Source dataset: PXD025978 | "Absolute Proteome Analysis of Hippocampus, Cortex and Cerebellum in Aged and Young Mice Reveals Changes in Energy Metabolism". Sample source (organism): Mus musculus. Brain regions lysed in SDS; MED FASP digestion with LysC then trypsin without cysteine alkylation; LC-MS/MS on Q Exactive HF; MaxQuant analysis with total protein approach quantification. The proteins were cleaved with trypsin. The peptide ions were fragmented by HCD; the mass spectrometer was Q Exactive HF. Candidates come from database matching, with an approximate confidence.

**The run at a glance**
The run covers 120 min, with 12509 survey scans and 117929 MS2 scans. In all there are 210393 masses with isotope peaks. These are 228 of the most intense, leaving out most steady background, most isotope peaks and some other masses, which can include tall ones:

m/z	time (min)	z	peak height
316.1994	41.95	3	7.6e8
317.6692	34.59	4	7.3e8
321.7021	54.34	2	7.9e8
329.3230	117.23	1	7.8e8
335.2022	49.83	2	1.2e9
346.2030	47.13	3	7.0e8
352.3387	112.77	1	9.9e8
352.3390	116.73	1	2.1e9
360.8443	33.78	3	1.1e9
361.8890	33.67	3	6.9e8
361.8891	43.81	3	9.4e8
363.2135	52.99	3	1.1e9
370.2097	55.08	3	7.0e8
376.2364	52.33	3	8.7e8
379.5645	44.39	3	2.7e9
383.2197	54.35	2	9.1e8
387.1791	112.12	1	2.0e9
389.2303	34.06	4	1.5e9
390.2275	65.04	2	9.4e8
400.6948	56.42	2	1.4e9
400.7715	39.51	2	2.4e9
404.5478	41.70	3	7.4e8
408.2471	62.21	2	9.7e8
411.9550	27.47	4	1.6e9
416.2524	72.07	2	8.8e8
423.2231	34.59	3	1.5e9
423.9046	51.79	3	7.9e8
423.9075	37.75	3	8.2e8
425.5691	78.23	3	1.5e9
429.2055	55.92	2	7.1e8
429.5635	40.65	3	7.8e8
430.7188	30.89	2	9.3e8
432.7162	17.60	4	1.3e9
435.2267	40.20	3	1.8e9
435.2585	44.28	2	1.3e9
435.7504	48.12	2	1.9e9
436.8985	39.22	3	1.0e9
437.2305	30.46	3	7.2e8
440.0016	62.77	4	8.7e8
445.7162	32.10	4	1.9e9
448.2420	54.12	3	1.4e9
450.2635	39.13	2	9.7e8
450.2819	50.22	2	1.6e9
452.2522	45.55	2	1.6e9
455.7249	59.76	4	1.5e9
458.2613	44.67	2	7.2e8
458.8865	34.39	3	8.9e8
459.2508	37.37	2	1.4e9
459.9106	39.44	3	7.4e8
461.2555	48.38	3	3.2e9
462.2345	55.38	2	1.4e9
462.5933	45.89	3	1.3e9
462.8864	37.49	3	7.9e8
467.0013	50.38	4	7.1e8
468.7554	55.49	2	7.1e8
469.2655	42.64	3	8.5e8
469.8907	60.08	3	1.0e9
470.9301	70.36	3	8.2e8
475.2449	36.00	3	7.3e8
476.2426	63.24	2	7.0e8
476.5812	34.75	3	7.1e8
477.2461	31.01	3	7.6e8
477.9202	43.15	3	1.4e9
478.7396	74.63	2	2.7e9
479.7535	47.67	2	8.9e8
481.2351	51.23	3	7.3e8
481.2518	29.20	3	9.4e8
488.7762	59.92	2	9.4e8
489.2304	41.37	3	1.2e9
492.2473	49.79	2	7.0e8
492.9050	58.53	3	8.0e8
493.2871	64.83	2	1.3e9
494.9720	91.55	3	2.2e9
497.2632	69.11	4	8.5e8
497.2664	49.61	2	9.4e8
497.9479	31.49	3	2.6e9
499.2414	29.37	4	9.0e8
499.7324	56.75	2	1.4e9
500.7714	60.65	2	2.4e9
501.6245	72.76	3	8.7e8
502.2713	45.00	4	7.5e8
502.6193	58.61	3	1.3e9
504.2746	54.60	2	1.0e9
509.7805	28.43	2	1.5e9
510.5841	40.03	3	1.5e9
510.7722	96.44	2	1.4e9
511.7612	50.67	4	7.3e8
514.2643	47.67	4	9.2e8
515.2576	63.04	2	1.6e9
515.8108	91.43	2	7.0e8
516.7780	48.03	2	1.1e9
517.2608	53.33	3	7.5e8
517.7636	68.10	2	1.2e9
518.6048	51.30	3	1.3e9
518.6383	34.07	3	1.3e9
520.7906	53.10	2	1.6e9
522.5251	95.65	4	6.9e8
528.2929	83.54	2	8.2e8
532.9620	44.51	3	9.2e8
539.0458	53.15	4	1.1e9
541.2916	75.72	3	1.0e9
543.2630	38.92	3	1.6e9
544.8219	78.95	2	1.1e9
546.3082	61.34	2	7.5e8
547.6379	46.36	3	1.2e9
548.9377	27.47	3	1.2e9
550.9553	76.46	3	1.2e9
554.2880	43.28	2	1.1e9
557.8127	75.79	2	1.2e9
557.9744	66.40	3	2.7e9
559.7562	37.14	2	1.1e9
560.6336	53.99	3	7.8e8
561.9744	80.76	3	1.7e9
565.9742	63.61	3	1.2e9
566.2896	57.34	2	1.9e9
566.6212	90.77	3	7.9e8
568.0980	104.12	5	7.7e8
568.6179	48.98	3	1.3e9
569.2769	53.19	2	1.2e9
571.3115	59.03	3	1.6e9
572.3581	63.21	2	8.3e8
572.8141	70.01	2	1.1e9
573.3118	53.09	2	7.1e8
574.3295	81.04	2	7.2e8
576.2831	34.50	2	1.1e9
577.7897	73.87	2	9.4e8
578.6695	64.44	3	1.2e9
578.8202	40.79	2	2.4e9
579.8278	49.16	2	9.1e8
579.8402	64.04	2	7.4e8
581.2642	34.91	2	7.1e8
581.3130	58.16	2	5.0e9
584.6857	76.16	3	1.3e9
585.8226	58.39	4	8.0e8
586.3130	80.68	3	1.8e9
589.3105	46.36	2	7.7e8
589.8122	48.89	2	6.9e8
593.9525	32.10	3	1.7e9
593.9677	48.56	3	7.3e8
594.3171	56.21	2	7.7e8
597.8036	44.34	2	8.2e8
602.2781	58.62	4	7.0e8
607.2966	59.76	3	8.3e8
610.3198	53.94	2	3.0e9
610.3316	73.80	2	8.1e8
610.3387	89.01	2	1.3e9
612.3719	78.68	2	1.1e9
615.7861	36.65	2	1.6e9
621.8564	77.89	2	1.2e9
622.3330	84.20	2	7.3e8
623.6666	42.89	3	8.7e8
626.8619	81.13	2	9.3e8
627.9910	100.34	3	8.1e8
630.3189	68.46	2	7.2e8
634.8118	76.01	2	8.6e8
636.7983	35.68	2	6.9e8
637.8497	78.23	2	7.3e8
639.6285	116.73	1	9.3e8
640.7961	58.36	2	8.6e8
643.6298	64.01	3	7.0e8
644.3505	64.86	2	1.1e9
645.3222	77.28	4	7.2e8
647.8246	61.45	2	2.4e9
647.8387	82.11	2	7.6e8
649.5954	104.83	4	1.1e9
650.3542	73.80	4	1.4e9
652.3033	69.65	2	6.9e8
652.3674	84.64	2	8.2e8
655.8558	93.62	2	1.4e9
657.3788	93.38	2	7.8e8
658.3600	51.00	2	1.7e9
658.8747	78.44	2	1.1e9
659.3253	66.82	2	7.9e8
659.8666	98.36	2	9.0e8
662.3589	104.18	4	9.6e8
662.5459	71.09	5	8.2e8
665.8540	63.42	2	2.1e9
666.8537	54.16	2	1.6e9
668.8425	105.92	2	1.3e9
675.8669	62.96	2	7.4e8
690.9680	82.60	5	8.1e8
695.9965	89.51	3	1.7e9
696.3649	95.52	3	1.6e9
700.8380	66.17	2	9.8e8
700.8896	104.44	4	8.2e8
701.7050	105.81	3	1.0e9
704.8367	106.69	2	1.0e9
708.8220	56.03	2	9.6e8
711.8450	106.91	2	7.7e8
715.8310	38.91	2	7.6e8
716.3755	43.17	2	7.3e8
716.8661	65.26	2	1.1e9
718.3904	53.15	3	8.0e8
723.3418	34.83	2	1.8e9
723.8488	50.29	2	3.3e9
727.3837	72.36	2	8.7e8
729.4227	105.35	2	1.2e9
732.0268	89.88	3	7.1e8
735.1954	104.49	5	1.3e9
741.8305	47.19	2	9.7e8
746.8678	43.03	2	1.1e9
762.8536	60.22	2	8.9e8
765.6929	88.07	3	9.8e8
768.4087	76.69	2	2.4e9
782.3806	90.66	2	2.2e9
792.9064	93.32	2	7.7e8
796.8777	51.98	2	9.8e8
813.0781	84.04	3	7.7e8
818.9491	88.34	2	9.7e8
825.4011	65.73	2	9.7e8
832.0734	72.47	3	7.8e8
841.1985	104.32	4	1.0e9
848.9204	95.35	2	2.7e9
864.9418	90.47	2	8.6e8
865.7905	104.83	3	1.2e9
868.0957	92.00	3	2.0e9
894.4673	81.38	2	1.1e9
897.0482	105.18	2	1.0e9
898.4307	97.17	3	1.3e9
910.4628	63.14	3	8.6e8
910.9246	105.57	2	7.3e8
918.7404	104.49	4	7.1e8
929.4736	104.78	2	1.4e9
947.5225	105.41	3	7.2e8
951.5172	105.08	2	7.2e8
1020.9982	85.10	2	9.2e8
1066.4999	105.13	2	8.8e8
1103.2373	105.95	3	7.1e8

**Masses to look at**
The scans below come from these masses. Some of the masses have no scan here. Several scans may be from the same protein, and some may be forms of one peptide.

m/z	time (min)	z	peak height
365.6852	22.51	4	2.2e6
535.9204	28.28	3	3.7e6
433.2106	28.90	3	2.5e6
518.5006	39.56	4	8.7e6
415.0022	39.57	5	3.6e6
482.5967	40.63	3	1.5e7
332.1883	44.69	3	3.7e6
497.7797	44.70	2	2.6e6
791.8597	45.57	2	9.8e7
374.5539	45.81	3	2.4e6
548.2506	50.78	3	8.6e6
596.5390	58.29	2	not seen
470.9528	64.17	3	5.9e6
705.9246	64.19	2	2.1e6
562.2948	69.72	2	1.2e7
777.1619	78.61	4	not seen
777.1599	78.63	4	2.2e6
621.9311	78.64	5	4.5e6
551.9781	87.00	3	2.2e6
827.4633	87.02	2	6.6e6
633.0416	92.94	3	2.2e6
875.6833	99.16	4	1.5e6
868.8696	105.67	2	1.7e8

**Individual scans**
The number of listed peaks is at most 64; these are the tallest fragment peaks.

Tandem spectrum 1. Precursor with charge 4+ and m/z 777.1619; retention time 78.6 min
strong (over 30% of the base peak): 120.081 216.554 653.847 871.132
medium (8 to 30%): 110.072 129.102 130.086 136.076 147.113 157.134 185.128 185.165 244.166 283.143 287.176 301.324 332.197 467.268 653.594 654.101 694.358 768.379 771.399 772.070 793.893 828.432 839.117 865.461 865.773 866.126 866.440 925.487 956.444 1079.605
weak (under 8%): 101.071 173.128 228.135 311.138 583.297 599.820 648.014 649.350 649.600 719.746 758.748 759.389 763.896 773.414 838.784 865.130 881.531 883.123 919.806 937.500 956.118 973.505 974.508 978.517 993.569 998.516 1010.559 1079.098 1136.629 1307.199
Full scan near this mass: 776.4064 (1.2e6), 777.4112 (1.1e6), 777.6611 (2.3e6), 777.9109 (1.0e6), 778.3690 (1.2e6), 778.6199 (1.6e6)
Sequence: LAFYPNQDGDILRDQVLHEHIQRLSK (prob. 90%)
Marked peaks:
101.071,immonium Q
110.072,immonium H
120.081,immonium F
129.102,y(1)-H2O
130.086,y(1)-NH3
136.076,immonium Y
147.113,y(1)
157.134,a(2)
185.128,b(2)
332.197,b(3)
719.746,y(18)³⁺
838.784,y(21)³⁺
839.117,y(21)³⁺ iso1
871.132,y(22)³⁺
881.531,y(7)
925.487,y(23)³⁺
974.508,y(24)³⁺
1010.559,y(8)
1079.098,y(18)²⁺
1079.605,y(18)²⁺ iso1
1136.629,y(19)²⁺

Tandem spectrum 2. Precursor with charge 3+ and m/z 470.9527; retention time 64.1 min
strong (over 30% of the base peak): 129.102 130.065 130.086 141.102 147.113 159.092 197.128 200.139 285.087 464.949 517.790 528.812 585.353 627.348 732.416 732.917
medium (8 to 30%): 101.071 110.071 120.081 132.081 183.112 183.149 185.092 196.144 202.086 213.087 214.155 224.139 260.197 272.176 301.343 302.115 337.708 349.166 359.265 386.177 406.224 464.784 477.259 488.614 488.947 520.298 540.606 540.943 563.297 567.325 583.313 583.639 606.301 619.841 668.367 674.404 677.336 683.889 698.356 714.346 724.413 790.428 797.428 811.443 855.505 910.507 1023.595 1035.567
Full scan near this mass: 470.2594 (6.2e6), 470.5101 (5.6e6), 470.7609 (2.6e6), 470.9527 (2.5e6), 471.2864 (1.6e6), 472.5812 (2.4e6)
Sequence: QLIQRLNADVLK (prob. 99%)
Marked peaks:
101.071,a(1)
129.102,y(1)-H2O
130.086,y(1)-NH3
147.113,y(1)
214.155,a(2)
224.139,b(2)-H2O
260.197,y(2)
359.265,y(3)
464.784,y(8)²⁺
464.949,precursor-H2O³⁺
517.790,b(9)-H2O²⁺
520.298,y(9)-NH3²⁺
528.812,y(9)²⁺
567.325,b(10)-H2O²⁺
585.353,y(10)²⁺
1035.567,b(9)-NH3

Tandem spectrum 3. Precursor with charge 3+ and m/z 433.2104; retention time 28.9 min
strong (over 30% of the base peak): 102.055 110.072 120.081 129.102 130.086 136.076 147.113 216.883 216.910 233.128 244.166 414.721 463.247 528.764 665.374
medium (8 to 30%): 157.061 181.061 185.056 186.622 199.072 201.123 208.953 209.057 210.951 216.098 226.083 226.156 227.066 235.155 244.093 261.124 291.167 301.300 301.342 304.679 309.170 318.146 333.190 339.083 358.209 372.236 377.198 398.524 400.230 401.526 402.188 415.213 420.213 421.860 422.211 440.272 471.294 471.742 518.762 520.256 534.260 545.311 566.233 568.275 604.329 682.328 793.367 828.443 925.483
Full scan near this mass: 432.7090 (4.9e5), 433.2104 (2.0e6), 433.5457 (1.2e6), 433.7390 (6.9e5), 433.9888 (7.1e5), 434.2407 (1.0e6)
Sequence: NEEPYGHLNPK (prob. 99%)
Marked peaks:
102.055,immonium E
110.072,immonium H
129.102,y(1)-H2O
130.086,y(1)-NH3
136.076,immonium Y
147.113,y(1)
216.098,a(2)
226.083,b(2)-H2O
226.156,y(2)-H2O
227.066,b(2)-NH3
233.128,internal PY-CO
244.093,b(2)
244.166,y(2)
261.124,internal PY
304.679,y(5)²⁺
309.170,y(8)³⁺
318.146,internal PYG
333.190,y(6)²⁺
358.209,y(3)
414.721,y(7)²⁺
422.211,internal GHLN
463.247,y(8)²⁺
471.294,y(4)
518.762,y(9)-H2O²⁺
665.374,y(6)
682.328,internal PYGHLN
828.443,y(7)
925.483,y(8)

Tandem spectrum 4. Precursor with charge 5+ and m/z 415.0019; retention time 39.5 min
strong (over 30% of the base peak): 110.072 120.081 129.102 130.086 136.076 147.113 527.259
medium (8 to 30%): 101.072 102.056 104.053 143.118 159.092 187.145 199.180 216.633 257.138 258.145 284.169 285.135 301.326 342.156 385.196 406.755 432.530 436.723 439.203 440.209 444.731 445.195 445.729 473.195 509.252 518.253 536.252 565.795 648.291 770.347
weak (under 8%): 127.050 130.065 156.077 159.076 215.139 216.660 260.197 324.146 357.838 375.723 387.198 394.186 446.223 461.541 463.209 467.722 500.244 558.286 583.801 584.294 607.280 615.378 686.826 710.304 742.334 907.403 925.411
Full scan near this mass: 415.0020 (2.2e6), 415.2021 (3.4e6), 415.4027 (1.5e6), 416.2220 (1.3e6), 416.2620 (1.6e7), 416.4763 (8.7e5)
Sequence: TGNQHFGYLYGRYTEHK (prob. 90%)
Marked peaks:
101.072,immonium Q
102.056,immonium E
110.072,immonium H
120.081,immonium F
129.102,y(1)-H2O
130.086,y(1)-NH3
136.076,immonium Y
147.113,y(1)
159.076,b(2)
257.138,internal HF-CO
284.169,y(2)
285.135,internal HF
342.156,internal HFG
436.723,y(7)-H2O²⁺
445.729,y(7)²⁺
518.253,y(8)-H2O²⁺
527.259,y(8)²⁺
583.801,y(9)²⁺

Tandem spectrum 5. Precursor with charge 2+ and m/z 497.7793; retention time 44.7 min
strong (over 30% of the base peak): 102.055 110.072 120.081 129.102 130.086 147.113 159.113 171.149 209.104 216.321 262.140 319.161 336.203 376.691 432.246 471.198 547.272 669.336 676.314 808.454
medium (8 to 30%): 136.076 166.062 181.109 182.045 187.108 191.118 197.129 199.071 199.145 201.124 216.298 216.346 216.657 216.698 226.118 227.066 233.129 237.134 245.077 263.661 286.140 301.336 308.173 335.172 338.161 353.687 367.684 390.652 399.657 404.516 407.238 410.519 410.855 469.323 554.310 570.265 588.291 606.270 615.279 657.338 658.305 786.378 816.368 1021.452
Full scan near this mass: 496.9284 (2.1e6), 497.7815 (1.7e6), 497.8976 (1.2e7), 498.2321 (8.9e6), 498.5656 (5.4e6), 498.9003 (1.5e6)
Sequence: SVMNRIFK (prob. 90%)
Marked peaks:
120.081,immonium F
129.102,y(1)-H2O
130.086,y(1)-NH3
147.113,y(1)
159.113,a(2)
187.108,b(2)
286.140,b(5)-NH3²⁺
588.291,b(5)
808.454,y(6)
Another precursor seems to contribute: VVHAFDM(ox)EDLGDK (3+), giving b(2) 199.145, y(2) 262.140, y(3) 319.161, b(3) 336.203, b(4) 407.238, y(4) 432.246, y(5) 547.272, b(5) 554.310, b(6) 669.336, y(6) 676.314, b(7) 816.368

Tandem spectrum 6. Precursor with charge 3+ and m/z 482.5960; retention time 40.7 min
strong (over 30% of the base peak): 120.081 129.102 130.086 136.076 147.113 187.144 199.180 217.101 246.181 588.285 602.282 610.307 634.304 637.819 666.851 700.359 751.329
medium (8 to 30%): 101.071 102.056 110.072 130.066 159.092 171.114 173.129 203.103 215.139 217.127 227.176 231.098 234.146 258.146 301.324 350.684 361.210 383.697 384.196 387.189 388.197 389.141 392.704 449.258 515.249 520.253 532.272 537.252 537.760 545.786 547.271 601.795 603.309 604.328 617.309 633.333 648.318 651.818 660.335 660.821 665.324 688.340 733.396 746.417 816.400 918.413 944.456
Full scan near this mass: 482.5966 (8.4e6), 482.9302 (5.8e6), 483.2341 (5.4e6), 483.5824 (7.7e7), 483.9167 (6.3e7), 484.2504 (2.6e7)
Sequence: LIERFSPAQQEK (prob. 99%)
Marked peaks:
101.071,immonium Q
102.056,immonium E
120.081,immonium F
129.102,y(1)-H2O
130.066,y(2)-NH3²⁺
130.086,y(1)-NH3
147.113,y(1)
199.180,a(2)
227.176,b(2)
258.146,y(2)-H2O
350.684,y(6)²⁺
387.189,y(3)-NH3
515.249,y(4)-NH3
520.253,internal ERFS
532.272,y(4)
545.786,y(9)²⁺
601.795,y(10)-NH3²⁺
603.309,y(5)
610.307,y(10)²⁺
666.851,y(11)²⁺
700.359,y(6)
746.417,b(6)

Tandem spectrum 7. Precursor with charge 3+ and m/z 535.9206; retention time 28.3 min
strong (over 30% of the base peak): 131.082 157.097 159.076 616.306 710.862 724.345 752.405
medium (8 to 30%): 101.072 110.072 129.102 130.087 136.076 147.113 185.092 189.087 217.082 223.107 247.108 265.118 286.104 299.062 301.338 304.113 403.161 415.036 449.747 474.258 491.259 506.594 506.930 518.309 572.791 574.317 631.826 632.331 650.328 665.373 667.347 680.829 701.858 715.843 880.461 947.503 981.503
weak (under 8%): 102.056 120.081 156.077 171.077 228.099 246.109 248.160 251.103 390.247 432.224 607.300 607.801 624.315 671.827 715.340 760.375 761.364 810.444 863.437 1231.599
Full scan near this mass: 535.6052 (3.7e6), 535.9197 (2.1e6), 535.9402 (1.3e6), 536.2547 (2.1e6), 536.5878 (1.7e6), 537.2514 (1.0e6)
Sequence: SASESYTQSFQSRK (prob. 99%)
Marked peaks:
101.072,immonium Q
102.056,immonium E
120.081,immonium F
129.102,y(1)-H2O
130.087,y(1)-NH3
131.082,a(2)
136.076,immonium Y
147.113,y(1)
159.076,b(2)
189.087,internal SE-CO
217.082,internal SE
223.107,internal SY-CO
228.099,b(3)-H2O
246.109,b(3)
247.108,internal YT-H2O
251.103,internal SY
265.118,internal YT
286.104,internal SES-H2O
304.113,internal SES
390.247,y(3)
432.224,y(7)-NH3²⁺
491.259,y(8)²⁺
518.309,y(4)
572.791,y(9)²⁺
607.300,y(10)-H2O²⁺
607.801,y(10)-H2O²⁺ iso1
616.306,y(10)²⁺
665.373,y(5)
671.827,y(11)-H2O²⁺
680.829,y(11)²⁺
715.340,y(12)-H2O²⁺
724.345,y(12)²⁺
752.405,y(6)
863.437,y(7)-NH3
880.461,y(7)
981.503,y(8)
1231.599,y(10)

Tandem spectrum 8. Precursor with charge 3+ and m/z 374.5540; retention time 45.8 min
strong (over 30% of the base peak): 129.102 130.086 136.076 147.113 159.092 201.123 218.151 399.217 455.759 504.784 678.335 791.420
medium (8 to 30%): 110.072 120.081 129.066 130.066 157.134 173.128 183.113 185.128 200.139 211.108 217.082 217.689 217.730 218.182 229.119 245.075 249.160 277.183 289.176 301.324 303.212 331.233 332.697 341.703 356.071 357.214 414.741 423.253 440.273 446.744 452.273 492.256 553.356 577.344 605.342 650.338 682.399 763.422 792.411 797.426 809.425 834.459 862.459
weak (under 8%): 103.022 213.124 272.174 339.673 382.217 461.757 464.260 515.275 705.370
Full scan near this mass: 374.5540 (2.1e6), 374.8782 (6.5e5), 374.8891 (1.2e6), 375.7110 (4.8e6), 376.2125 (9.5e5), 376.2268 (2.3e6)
Sequence: LYRTAWIAK (prob. 99%)
Marked peaks:
129.102,y(1)-H2O
130.086,y(1)-NH3
136.076,immonium Y
147.113,y(1)
159.092,immonium W
200.139,y(2)-H2O
201.123,y(2)-NH3
218.151,y(2)
249.160,a(2)
331.233,y(3)
414.741,y(7)-NH3²⁺
423.253,y(7)²⁺
492.256,internal YRTA
504.784,y(8)²⁺
515.275,internal RTAW
577.344,a(5)
605.342,b(5)
763.422,a(6)
791.420,b(6)

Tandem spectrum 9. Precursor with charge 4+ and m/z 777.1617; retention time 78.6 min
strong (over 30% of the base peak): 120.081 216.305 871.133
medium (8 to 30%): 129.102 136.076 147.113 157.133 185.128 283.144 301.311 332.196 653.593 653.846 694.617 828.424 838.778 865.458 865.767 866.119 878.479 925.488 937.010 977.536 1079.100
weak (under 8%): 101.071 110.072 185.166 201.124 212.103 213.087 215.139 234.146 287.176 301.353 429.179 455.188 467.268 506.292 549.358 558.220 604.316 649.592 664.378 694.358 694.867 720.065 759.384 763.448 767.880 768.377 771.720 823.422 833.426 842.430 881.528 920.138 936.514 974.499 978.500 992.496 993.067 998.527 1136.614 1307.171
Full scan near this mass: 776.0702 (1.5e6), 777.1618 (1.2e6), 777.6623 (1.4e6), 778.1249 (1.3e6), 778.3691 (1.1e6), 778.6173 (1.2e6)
Same precursor as scan 1 and at about the same time. The peaks in common include that scan's y(1), y(7), y(18)²⁺, y(19)²⁺, y(21)³⁺, y(22)³⁺, y(23)³⁺ and y(24)³⁺.
Sequence: LAFYPNQDGDILRDQVLHEHIQRLSK (prob. 90%)
Marked peaks:
101.071,immonium Q
110.072,immonium H
120.081,immonium F
129.102,y(1)-H2O
136.076,immonium Y
147.113,y(1)
157.133,a(2)
185.128,b(2)
201.124,internal LS
212.103,internal PN
234.146,y(2)
332.196,b(3)
455.188,internal PNQD
838.778,y(21)³⁺
871.133,y(22)³⁺
881.528,y(7)
925.488,y(23)³⁺
974.499,y(24)³⁺
993.067,y(16)²⁺
1079.100,y(18)²⁺
1136.614,y(19)²⁺

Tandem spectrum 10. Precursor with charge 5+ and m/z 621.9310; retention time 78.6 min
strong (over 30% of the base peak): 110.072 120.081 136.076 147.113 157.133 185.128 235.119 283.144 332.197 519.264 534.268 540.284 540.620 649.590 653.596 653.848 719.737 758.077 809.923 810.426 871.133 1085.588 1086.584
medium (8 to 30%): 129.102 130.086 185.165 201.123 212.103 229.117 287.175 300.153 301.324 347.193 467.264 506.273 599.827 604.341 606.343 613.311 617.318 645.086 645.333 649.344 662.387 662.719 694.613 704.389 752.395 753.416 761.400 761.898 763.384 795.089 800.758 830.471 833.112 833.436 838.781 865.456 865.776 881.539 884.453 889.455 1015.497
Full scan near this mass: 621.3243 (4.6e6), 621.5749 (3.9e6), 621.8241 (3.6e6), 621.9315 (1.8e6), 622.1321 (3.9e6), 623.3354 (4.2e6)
The same neutral mass as scan 1, at another charge and at about the same time. Recurring here: that scan's b(2), b(3), y(1), y(7), y(18)³⁺, y(21)³⁺ and y(22)³⁺.
Sequence: LAFYPNQDGDILRDQVLHEHIQRLSK (prob. 90%)
Marked peaks:
110.072,immonium H
120.081,immonium F
129.102,y(1)-H2O
130.086,y(1)-NH3
136.076,immonium Y
147.113,y(1)
157.133,a(2)
185.128,b(2)
332.197,b(3)
662.387,y(16)³⁺
662.719,y(16)³⁺ iso1
719.737,y(18)³⁺
752.395,b(13)²⁺
758.077,y(19)³⁺
800.758,y(20)³⁺
838.781,y(21)³⁺
871.133,y(22)³⁺
881.539,y(7)

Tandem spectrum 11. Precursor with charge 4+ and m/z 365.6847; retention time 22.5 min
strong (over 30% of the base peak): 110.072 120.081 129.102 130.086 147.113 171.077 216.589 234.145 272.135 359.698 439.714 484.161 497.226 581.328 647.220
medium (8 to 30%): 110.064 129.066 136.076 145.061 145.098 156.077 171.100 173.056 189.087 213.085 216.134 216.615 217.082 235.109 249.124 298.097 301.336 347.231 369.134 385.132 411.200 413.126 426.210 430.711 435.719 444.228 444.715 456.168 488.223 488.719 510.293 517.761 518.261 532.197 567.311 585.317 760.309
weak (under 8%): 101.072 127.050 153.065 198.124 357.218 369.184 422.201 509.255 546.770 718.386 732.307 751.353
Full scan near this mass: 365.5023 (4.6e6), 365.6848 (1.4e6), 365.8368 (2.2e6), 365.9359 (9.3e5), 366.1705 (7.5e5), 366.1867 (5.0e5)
Sequence: RDPGFDRGQFHK (prob. 65%)
Marked peaks:
101.072,immonium Q
110.072,immonium H
120.081,immonium F
129.102,y(1)-H2O
130.086,y(1)-NH3
147.113,y(1)
272.135,b(2)
369.184,b(3)
426.210,b(4)
435.719,y(7)-NH3²⁺
444.228,y(7)²⁺
517.761,y(8)²⁺
518.261,y(8)²⁺ iso1
Another precursor seems to contribute: TDGCHAYLSK (3+), giving b(2) 217.082, y(2) 234.145, y(3) 347.231, y(4) 510.293, y(5) 581.328, y(6) 718.386

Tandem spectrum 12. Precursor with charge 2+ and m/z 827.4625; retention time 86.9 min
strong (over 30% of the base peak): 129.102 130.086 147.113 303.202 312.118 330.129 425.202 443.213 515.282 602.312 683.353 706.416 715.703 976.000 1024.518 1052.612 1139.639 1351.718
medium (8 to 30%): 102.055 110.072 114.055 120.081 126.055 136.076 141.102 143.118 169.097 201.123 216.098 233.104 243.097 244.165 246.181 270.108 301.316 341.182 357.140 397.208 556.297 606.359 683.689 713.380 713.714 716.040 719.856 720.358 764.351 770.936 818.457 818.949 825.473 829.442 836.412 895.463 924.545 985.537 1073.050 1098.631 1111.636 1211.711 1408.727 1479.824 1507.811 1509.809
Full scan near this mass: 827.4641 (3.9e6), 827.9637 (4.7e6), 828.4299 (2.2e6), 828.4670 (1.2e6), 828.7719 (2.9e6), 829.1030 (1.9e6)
Sequence: (ac)-AESIIIRVQSPDGVK (prob. 99%)
Marked peaks:
102.055,immonium E
114.055,b(1)
129.102,y(1)-H2O
130.086,y(1)-NH3
147.113,y(1)
201.123,internal SI
216.098,internal QS
243.097,b(2)
246.181,y(2)
270.108,internal PDG
303.202,y(3)
312.118,b(3)-H2O
330.129,b(3)
357.140,internal SPDG
425.202,b(4)-H2O
443.213,b(4)
515.282,y(5)
556.297,b(5)
602.312,y(6)
606.359,y(11)²⁺
706.416,y(13)²⁺
770.936,y(14)²⁺
818.457,precursor-H2O²⁺
818.949,precursor-NH3²⁺
829.442,y(8)
924.545,b(8)
985.537,y(9)
1052.612,b(9)
1098.631,y(10)
1139.639,b(10)
1211.711,y(11)
1351.718,b(12)
1479.824,a(14)
1507.811,b(14)

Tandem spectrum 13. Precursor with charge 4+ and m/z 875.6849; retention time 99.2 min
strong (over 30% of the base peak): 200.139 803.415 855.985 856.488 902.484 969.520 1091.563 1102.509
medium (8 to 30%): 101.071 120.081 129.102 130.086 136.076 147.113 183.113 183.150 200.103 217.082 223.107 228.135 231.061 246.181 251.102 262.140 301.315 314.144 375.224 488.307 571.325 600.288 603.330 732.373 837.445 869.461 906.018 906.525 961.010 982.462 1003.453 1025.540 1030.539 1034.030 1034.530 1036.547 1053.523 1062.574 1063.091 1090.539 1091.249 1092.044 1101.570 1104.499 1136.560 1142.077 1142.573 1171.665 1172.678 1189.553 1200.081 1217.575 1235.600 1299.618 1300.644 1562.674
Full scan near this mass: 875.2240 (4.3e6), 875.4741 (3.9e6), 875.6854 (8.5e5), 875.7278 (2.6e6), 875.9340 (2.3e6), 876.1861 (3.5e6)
Sequence: DDLGPDRFSTLTDEPSPRLSAQAQVAEDILDK (prob. 99%)
Marked peaks:
101.071,immonium Q
120.081,immonium F
129.102,y(1)-H2O
130.086,y(1)-NH3
147.113,y(1)
200.103,internal AQ
200.139,internal QV-CO
217.082,internal TD
228.135,internal QV
231.061,b(2)
262.140,y(2)
375.224,y(3)
488.307,y(4)
600.288,b(11)-H2O²⁺
603.330,y(5)
732.373,y(6)
803.415,y(7)
902.484,y(8)
961.010,y(18)-NH3²⁺
969.520,y(18)²⁺
1003.453,b(9)
1025.540,y(19)-NH3²⁺
1030.539,y(9)
1034.030,y(19)²⁺
1090.539,y(30)³⁺
1091.563,y(20)²⁺
1101.570,y(10)
1104.499,b(10)
1142.077,y(21)²⁺
1142.573,y(21)²⁺ iso1
1200.081,b(22)²⁺
1217.575,b(11)
1235.600,b(23)²⁺
1299.618,b(24)²⁺
1562.674,b(14)

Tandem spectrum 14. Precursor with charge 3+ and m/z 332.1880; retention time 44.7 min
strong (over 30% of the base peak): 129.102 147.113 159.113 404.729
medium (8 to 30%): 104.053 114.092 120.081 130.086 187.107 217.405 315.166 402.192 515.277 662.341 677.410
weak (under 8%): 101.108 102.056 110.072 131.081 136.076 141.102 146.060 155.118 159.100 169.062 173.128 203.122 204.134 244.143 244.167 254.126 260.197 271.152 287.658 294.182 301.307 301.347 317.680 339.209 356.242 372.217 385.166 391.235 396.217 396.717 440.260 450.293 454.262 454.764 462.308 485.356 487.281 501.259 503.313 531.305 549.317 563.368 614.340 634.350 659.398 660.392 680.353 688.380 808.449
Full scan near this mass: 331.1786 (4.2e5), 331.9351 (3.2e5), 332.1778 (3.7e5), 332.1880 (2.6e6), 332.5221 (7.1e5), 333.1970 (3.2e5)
Same neutral mass as scan 5, at another charge and at about the same time. Recurring here: scan 5's b(2), y(1) and y(6).
Sequence: SVMNRIFK (prob. 99%)
Marked peaks:
101.108,immonium K
104.053,immonium M
120.081,immonium F
129.102,y(1)-H2O
130.086,y(1)-NH3
147.113,y(1)
159.113,a(2)
187.107,b(2)
204.134,y(3)²⁺
271.152,internal NR
294.182,y(2)
339.209,y(5)²⁺
396.217,y(6)-NH3²⁺
396.717,y(6)-NH3²⁺ iso1
402.192,internal MNR
404.729,y(6)²⁺
454.262,y(7)²⁺
501.259,internal VMNR
515.277,internal MNRI
531.305,internal NRIF
563.368,y(4)
677.410,y(5)
808.449,y(6)

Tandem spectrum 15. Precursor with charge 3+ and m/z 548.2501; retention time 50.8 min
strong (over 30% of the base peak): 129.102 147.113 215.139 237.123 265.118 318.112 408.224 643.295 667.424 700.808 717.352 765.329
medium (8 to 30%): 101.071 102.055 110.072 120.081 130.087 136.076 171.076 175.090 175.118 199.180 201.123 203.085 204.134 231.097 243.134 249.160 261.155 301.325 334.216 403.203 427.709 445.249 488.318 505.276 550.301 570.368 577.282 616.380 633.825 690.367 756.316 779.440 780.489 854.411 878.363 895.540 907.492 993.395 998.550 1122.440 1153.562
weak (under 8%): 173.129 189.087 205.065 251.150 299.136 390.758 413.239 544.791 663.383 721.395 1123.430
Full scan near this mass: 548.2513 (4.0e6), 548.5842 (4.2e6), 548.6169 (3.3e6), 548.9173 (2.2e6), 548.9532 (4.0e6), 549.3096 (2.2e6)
Sequence: IEDLRSECSSDFGGK (prob. 99%)
Marked peaks:
102.055,immonium E
120.081,immonium F
129.102,y(1)-H2O
130.087,y(1)-NH3
147.113,y(1)
204.134,y(2)
215.139,a(2)
243.134,b(2)
261.155,y(3)
408.224,y(4)
643.295,y(12)²⁺
700.808,y(13)²⁺
765.329,y(14)²⁺
Another precursor seems to contribute: TYIIGELHPDDRSK (3+), giving b(2) 265.118, y(4) 505.276, y(6) 717.352, y(7) 854.411, y(10) 1153.562

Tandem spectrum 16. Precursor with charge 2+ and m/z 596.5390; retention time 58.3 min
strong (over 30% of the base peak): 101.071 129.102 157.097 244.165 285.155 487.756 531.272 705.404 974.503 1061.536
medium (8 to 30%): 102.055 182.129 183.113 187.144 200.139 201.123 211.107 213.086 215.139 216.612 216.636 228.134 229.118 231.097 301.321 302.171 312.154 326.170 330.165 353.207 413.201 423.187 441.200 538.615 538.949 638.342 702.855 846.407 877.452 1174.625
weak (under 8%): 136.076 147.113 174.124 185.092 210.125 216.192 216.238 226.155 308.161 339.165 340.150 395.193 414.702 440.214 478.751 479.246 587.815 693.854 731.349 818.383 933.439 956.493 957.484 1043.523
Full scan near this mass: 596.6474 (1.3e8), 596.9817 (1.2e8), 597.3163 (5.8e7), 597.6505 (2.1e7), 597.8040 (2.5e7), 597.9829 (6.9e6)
Sequence: unknown
A peptide near this m/z would explain some peaks: GVQVETISPGDGRTFPK (3+), giving y(1) 147.113, b(2) 157.097, y(2) 244.165, b(3) 285.155, y(6) 705.404, y(8) 877.452, y(9) 974.503, y(10) 1061.536, y(11) 1174.625

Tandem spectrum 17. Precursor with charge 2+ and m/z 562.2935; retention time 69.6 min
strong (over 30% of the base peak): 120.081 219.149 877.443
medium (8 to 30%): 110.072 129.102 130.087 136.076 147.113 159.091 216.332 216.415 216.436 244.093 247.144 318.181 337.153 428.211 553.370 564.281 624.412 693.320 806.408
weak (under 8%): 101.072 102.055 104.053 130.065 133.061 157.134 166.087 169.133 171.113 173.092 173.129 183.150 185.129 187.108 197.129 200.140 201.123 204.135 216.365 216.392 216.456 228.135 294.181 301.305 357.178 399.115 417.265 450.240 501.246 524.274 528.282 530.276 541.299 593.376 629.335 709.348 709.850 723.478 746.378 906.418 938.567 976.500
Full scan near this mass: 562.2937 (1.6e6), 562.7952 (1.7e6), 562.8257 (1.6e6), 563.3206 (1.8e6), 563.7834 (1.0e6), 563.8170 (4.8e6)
Sequence: FVALENISCK (prob. 99%)
Marked peaks:
102.055,immonium E
120.081,immonium F
129.102,y(1)-H2O
130.087,y(1)-NH3
147.113,y(1)
157.134,internal AL-CO
171.113,internal VA
173.129,internal IS-CO
185.129,internal AL
200.140,internal NI-CO
201.123,internal IS
219.149,a(2)
228.135,internal NI
244.093,internal EN
247.144,b(2)
318.181,b(3)
337.153,y(3)
357.178,internal LEN
428.211,internal ALEN
450.240,y(4)
564.281,y(5)
693.320,y(6)
806.408,y(7)
877.443,y(8)

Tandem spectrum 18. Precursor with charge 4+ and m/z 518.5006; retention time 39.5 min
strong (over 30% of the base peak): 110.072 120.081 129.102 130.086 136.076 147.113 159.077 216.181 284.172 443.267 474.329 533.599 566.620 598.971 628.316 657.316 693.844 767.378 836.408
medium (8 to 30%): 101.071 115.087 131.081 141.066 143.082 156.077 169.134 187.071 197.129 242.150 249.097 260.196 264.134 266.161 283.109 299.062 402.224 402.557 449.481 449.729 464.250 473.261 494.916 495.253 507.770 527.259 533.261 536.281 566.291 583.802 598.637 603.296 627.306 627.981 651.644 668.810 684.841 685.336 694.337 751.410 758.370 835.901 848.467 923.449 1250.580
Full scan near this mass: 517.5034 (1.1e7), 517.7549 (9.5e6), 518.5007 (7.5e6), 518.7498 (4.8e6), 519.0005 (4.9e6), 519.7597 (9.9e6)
The same neutral mass as scan 4, in a different charge state and at about the same time. Recurring here: scan 4's b(2), y(1), y(2), y(8)²⁺ and y(9)²⁺.
Sequence: TGNQHFGYLYGRYTEHK (prob. 99%)
Marked peaks:
101.071,immonium Q
110.072,immonium H
120.081,immonium F
129.102,y(1)-H2O
130.086,y(1)-NH3
131.081,a(2)
136.076,immonium Y
141.066,b(2)-H2O
147.113,y(1)
159.077,b(2)
266.161,y(2)-H2O
284.172,y(2)
527.259,y(8)²⁺
583.802,y(9)²⁺
657.316,y(16)³⁺
684.841,y(11)-H2O²⁺
685.336,y(11)-NH3²⁺
693.844,y(11)²⁺
758.370,y(12)-H2O²⁺
767.378,y(12)²⁺
835.901,y(13)²⁺
836.408,y(13)²⁺ iso1

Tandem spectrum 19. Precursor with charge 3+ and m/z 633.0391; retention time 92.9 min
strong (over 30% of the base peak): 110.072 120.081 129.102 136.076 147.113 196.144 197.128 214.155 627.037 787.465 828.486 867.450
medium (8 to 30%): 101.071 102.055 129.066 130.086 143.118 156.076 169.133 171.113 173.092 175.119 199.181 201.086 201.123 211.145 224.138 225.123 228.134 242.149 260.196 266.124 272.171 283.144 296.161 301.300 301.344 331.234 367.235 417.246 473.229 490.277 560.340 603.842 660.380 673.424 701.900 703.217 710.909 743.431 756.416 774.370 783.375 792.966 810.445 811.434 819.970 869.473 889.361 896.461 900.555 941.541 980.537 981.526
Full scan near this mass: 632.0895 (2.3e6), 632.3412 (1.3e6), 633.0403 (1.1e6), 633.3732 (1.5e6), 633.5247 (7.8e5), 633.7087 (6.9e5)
Sequence: QIAVMRGQILNLTQALK (prob. 99%)
Marked peaks:
101.071,a(1)
129.102,y(1)-H2O
130.086,y(1)-NH3
143.118,internal AV-CO
147.113,y(1)
171.113,internal AV
214.155,a(2)
224.138,b(2)-H2O
225.123,b(2)-NH3
228.134,internal LN
242.149,b(2)
260.196,y(2)
296.161,b(3)-NH3
331.234,y(3)
473.229,internal MRGQ
490.277,b(9)-H2O²⁺
560.340,y(5)
603.842,b(11)-H2O²⁺
627.037,precursor-H2O³⁺
660.380,b(12)-H2O²⁺
673.424,y(6)
710.909,b(13)-H2O²⁺
743.431,y(13)²⁺
756.416,b(7)
787.465,y(7)
792.966,y(14)²⁺
819.970,y(15)-NH3²⁺
828.486,y(15)²⁺
867.450,b(8)-NH3
900.555,y(8)
980.537,b(9)-NH3

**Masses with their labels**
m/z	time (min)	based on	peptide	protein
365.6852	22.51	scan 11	RDPGFDRGQFHK (uncertain)	Pi4k2a, if the peptide is right
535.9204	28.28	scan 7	SASESYTQSFQSRK	Pi4k2a
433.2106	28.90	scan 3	NEEPYGHLNPK	Pi4k2a
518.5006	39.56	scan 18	TGNQHFGYLYGRYTEHK	Nploc4
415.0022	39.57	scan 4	TGNQHFGYLYGRYTEHK	Nploc4
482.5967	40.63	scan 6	LIERFSPAQQEK	Gapvd1
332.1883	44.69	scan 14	SVMNRIFK	Gapvd1
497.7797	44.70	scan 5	SVMNRIFK	Gapvd1
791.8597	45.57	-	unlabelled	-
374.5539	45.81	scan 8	LYRTAWIAK	Gapvd1
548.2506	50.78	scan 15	IEDLRSECSSDFGGK	Gapvd1
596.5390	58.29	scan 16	unlabelled	-
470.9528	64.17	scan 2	QLIQRLNADVLK	Gapvd1
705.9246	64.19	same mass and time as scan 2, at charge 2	QLIQRLNADVLK	Gapvd1
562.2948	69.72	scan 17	FVALENISCK	Nploc4
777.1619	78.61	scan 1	LAFYPNQDGDILRDQVLHEHIQRLSK	Gapvd1
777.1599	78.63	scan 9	LAFYPNQDGDILRDQVLHEHIQRLSK	Gapvd1
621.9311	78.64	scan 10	LAFYPNQDGDILRDQVLHEHIQRLSK	Gapvd1
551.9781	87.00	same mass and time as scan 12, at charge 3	(ac)-AESIIIRVQSPDGVK	Nploc4
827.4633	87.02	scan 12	(ac)-AESIIIRVQSPDGVK	Nploc4
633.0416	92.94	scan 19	QIAVMRGQILNLTQALK	Pi4k2a
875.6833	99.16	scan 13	DDLGPDRFSTLTDEPSPRLSAQAQVAEDILDK	Gapvd1
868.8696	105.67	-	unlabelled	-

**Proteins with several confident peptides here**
- Scans 1, 2, 5, 6, 8, 9, 10, 13, 14 and 15: 7 peptides of GTPase-activating protein and VPS9 domain-containing protein 1 (Gapvd1, Q6PAR5). These scans cover residues 25-36, 41-49, 222-233, 782-796, 1002-1033 and 1300-1333 of its 1458 residues.
- Scans 3, 7 and 19: 3 peptides of Phosphatidylinositol 4-kinase type 2-alpha (Pi4k2a, Q2TBE6). These scans cover residues 155-165, 419-435 and 460-473 of its 479 residues. Scan 11 may belong here too.
- Scans 4, 12, 17 and 18: 3 peptides of Nuclear protein localization protein 4 homolog (Nploc4, P60670). These scans cover residues 2-16, 180-189 and 244-260 of its 608 residues.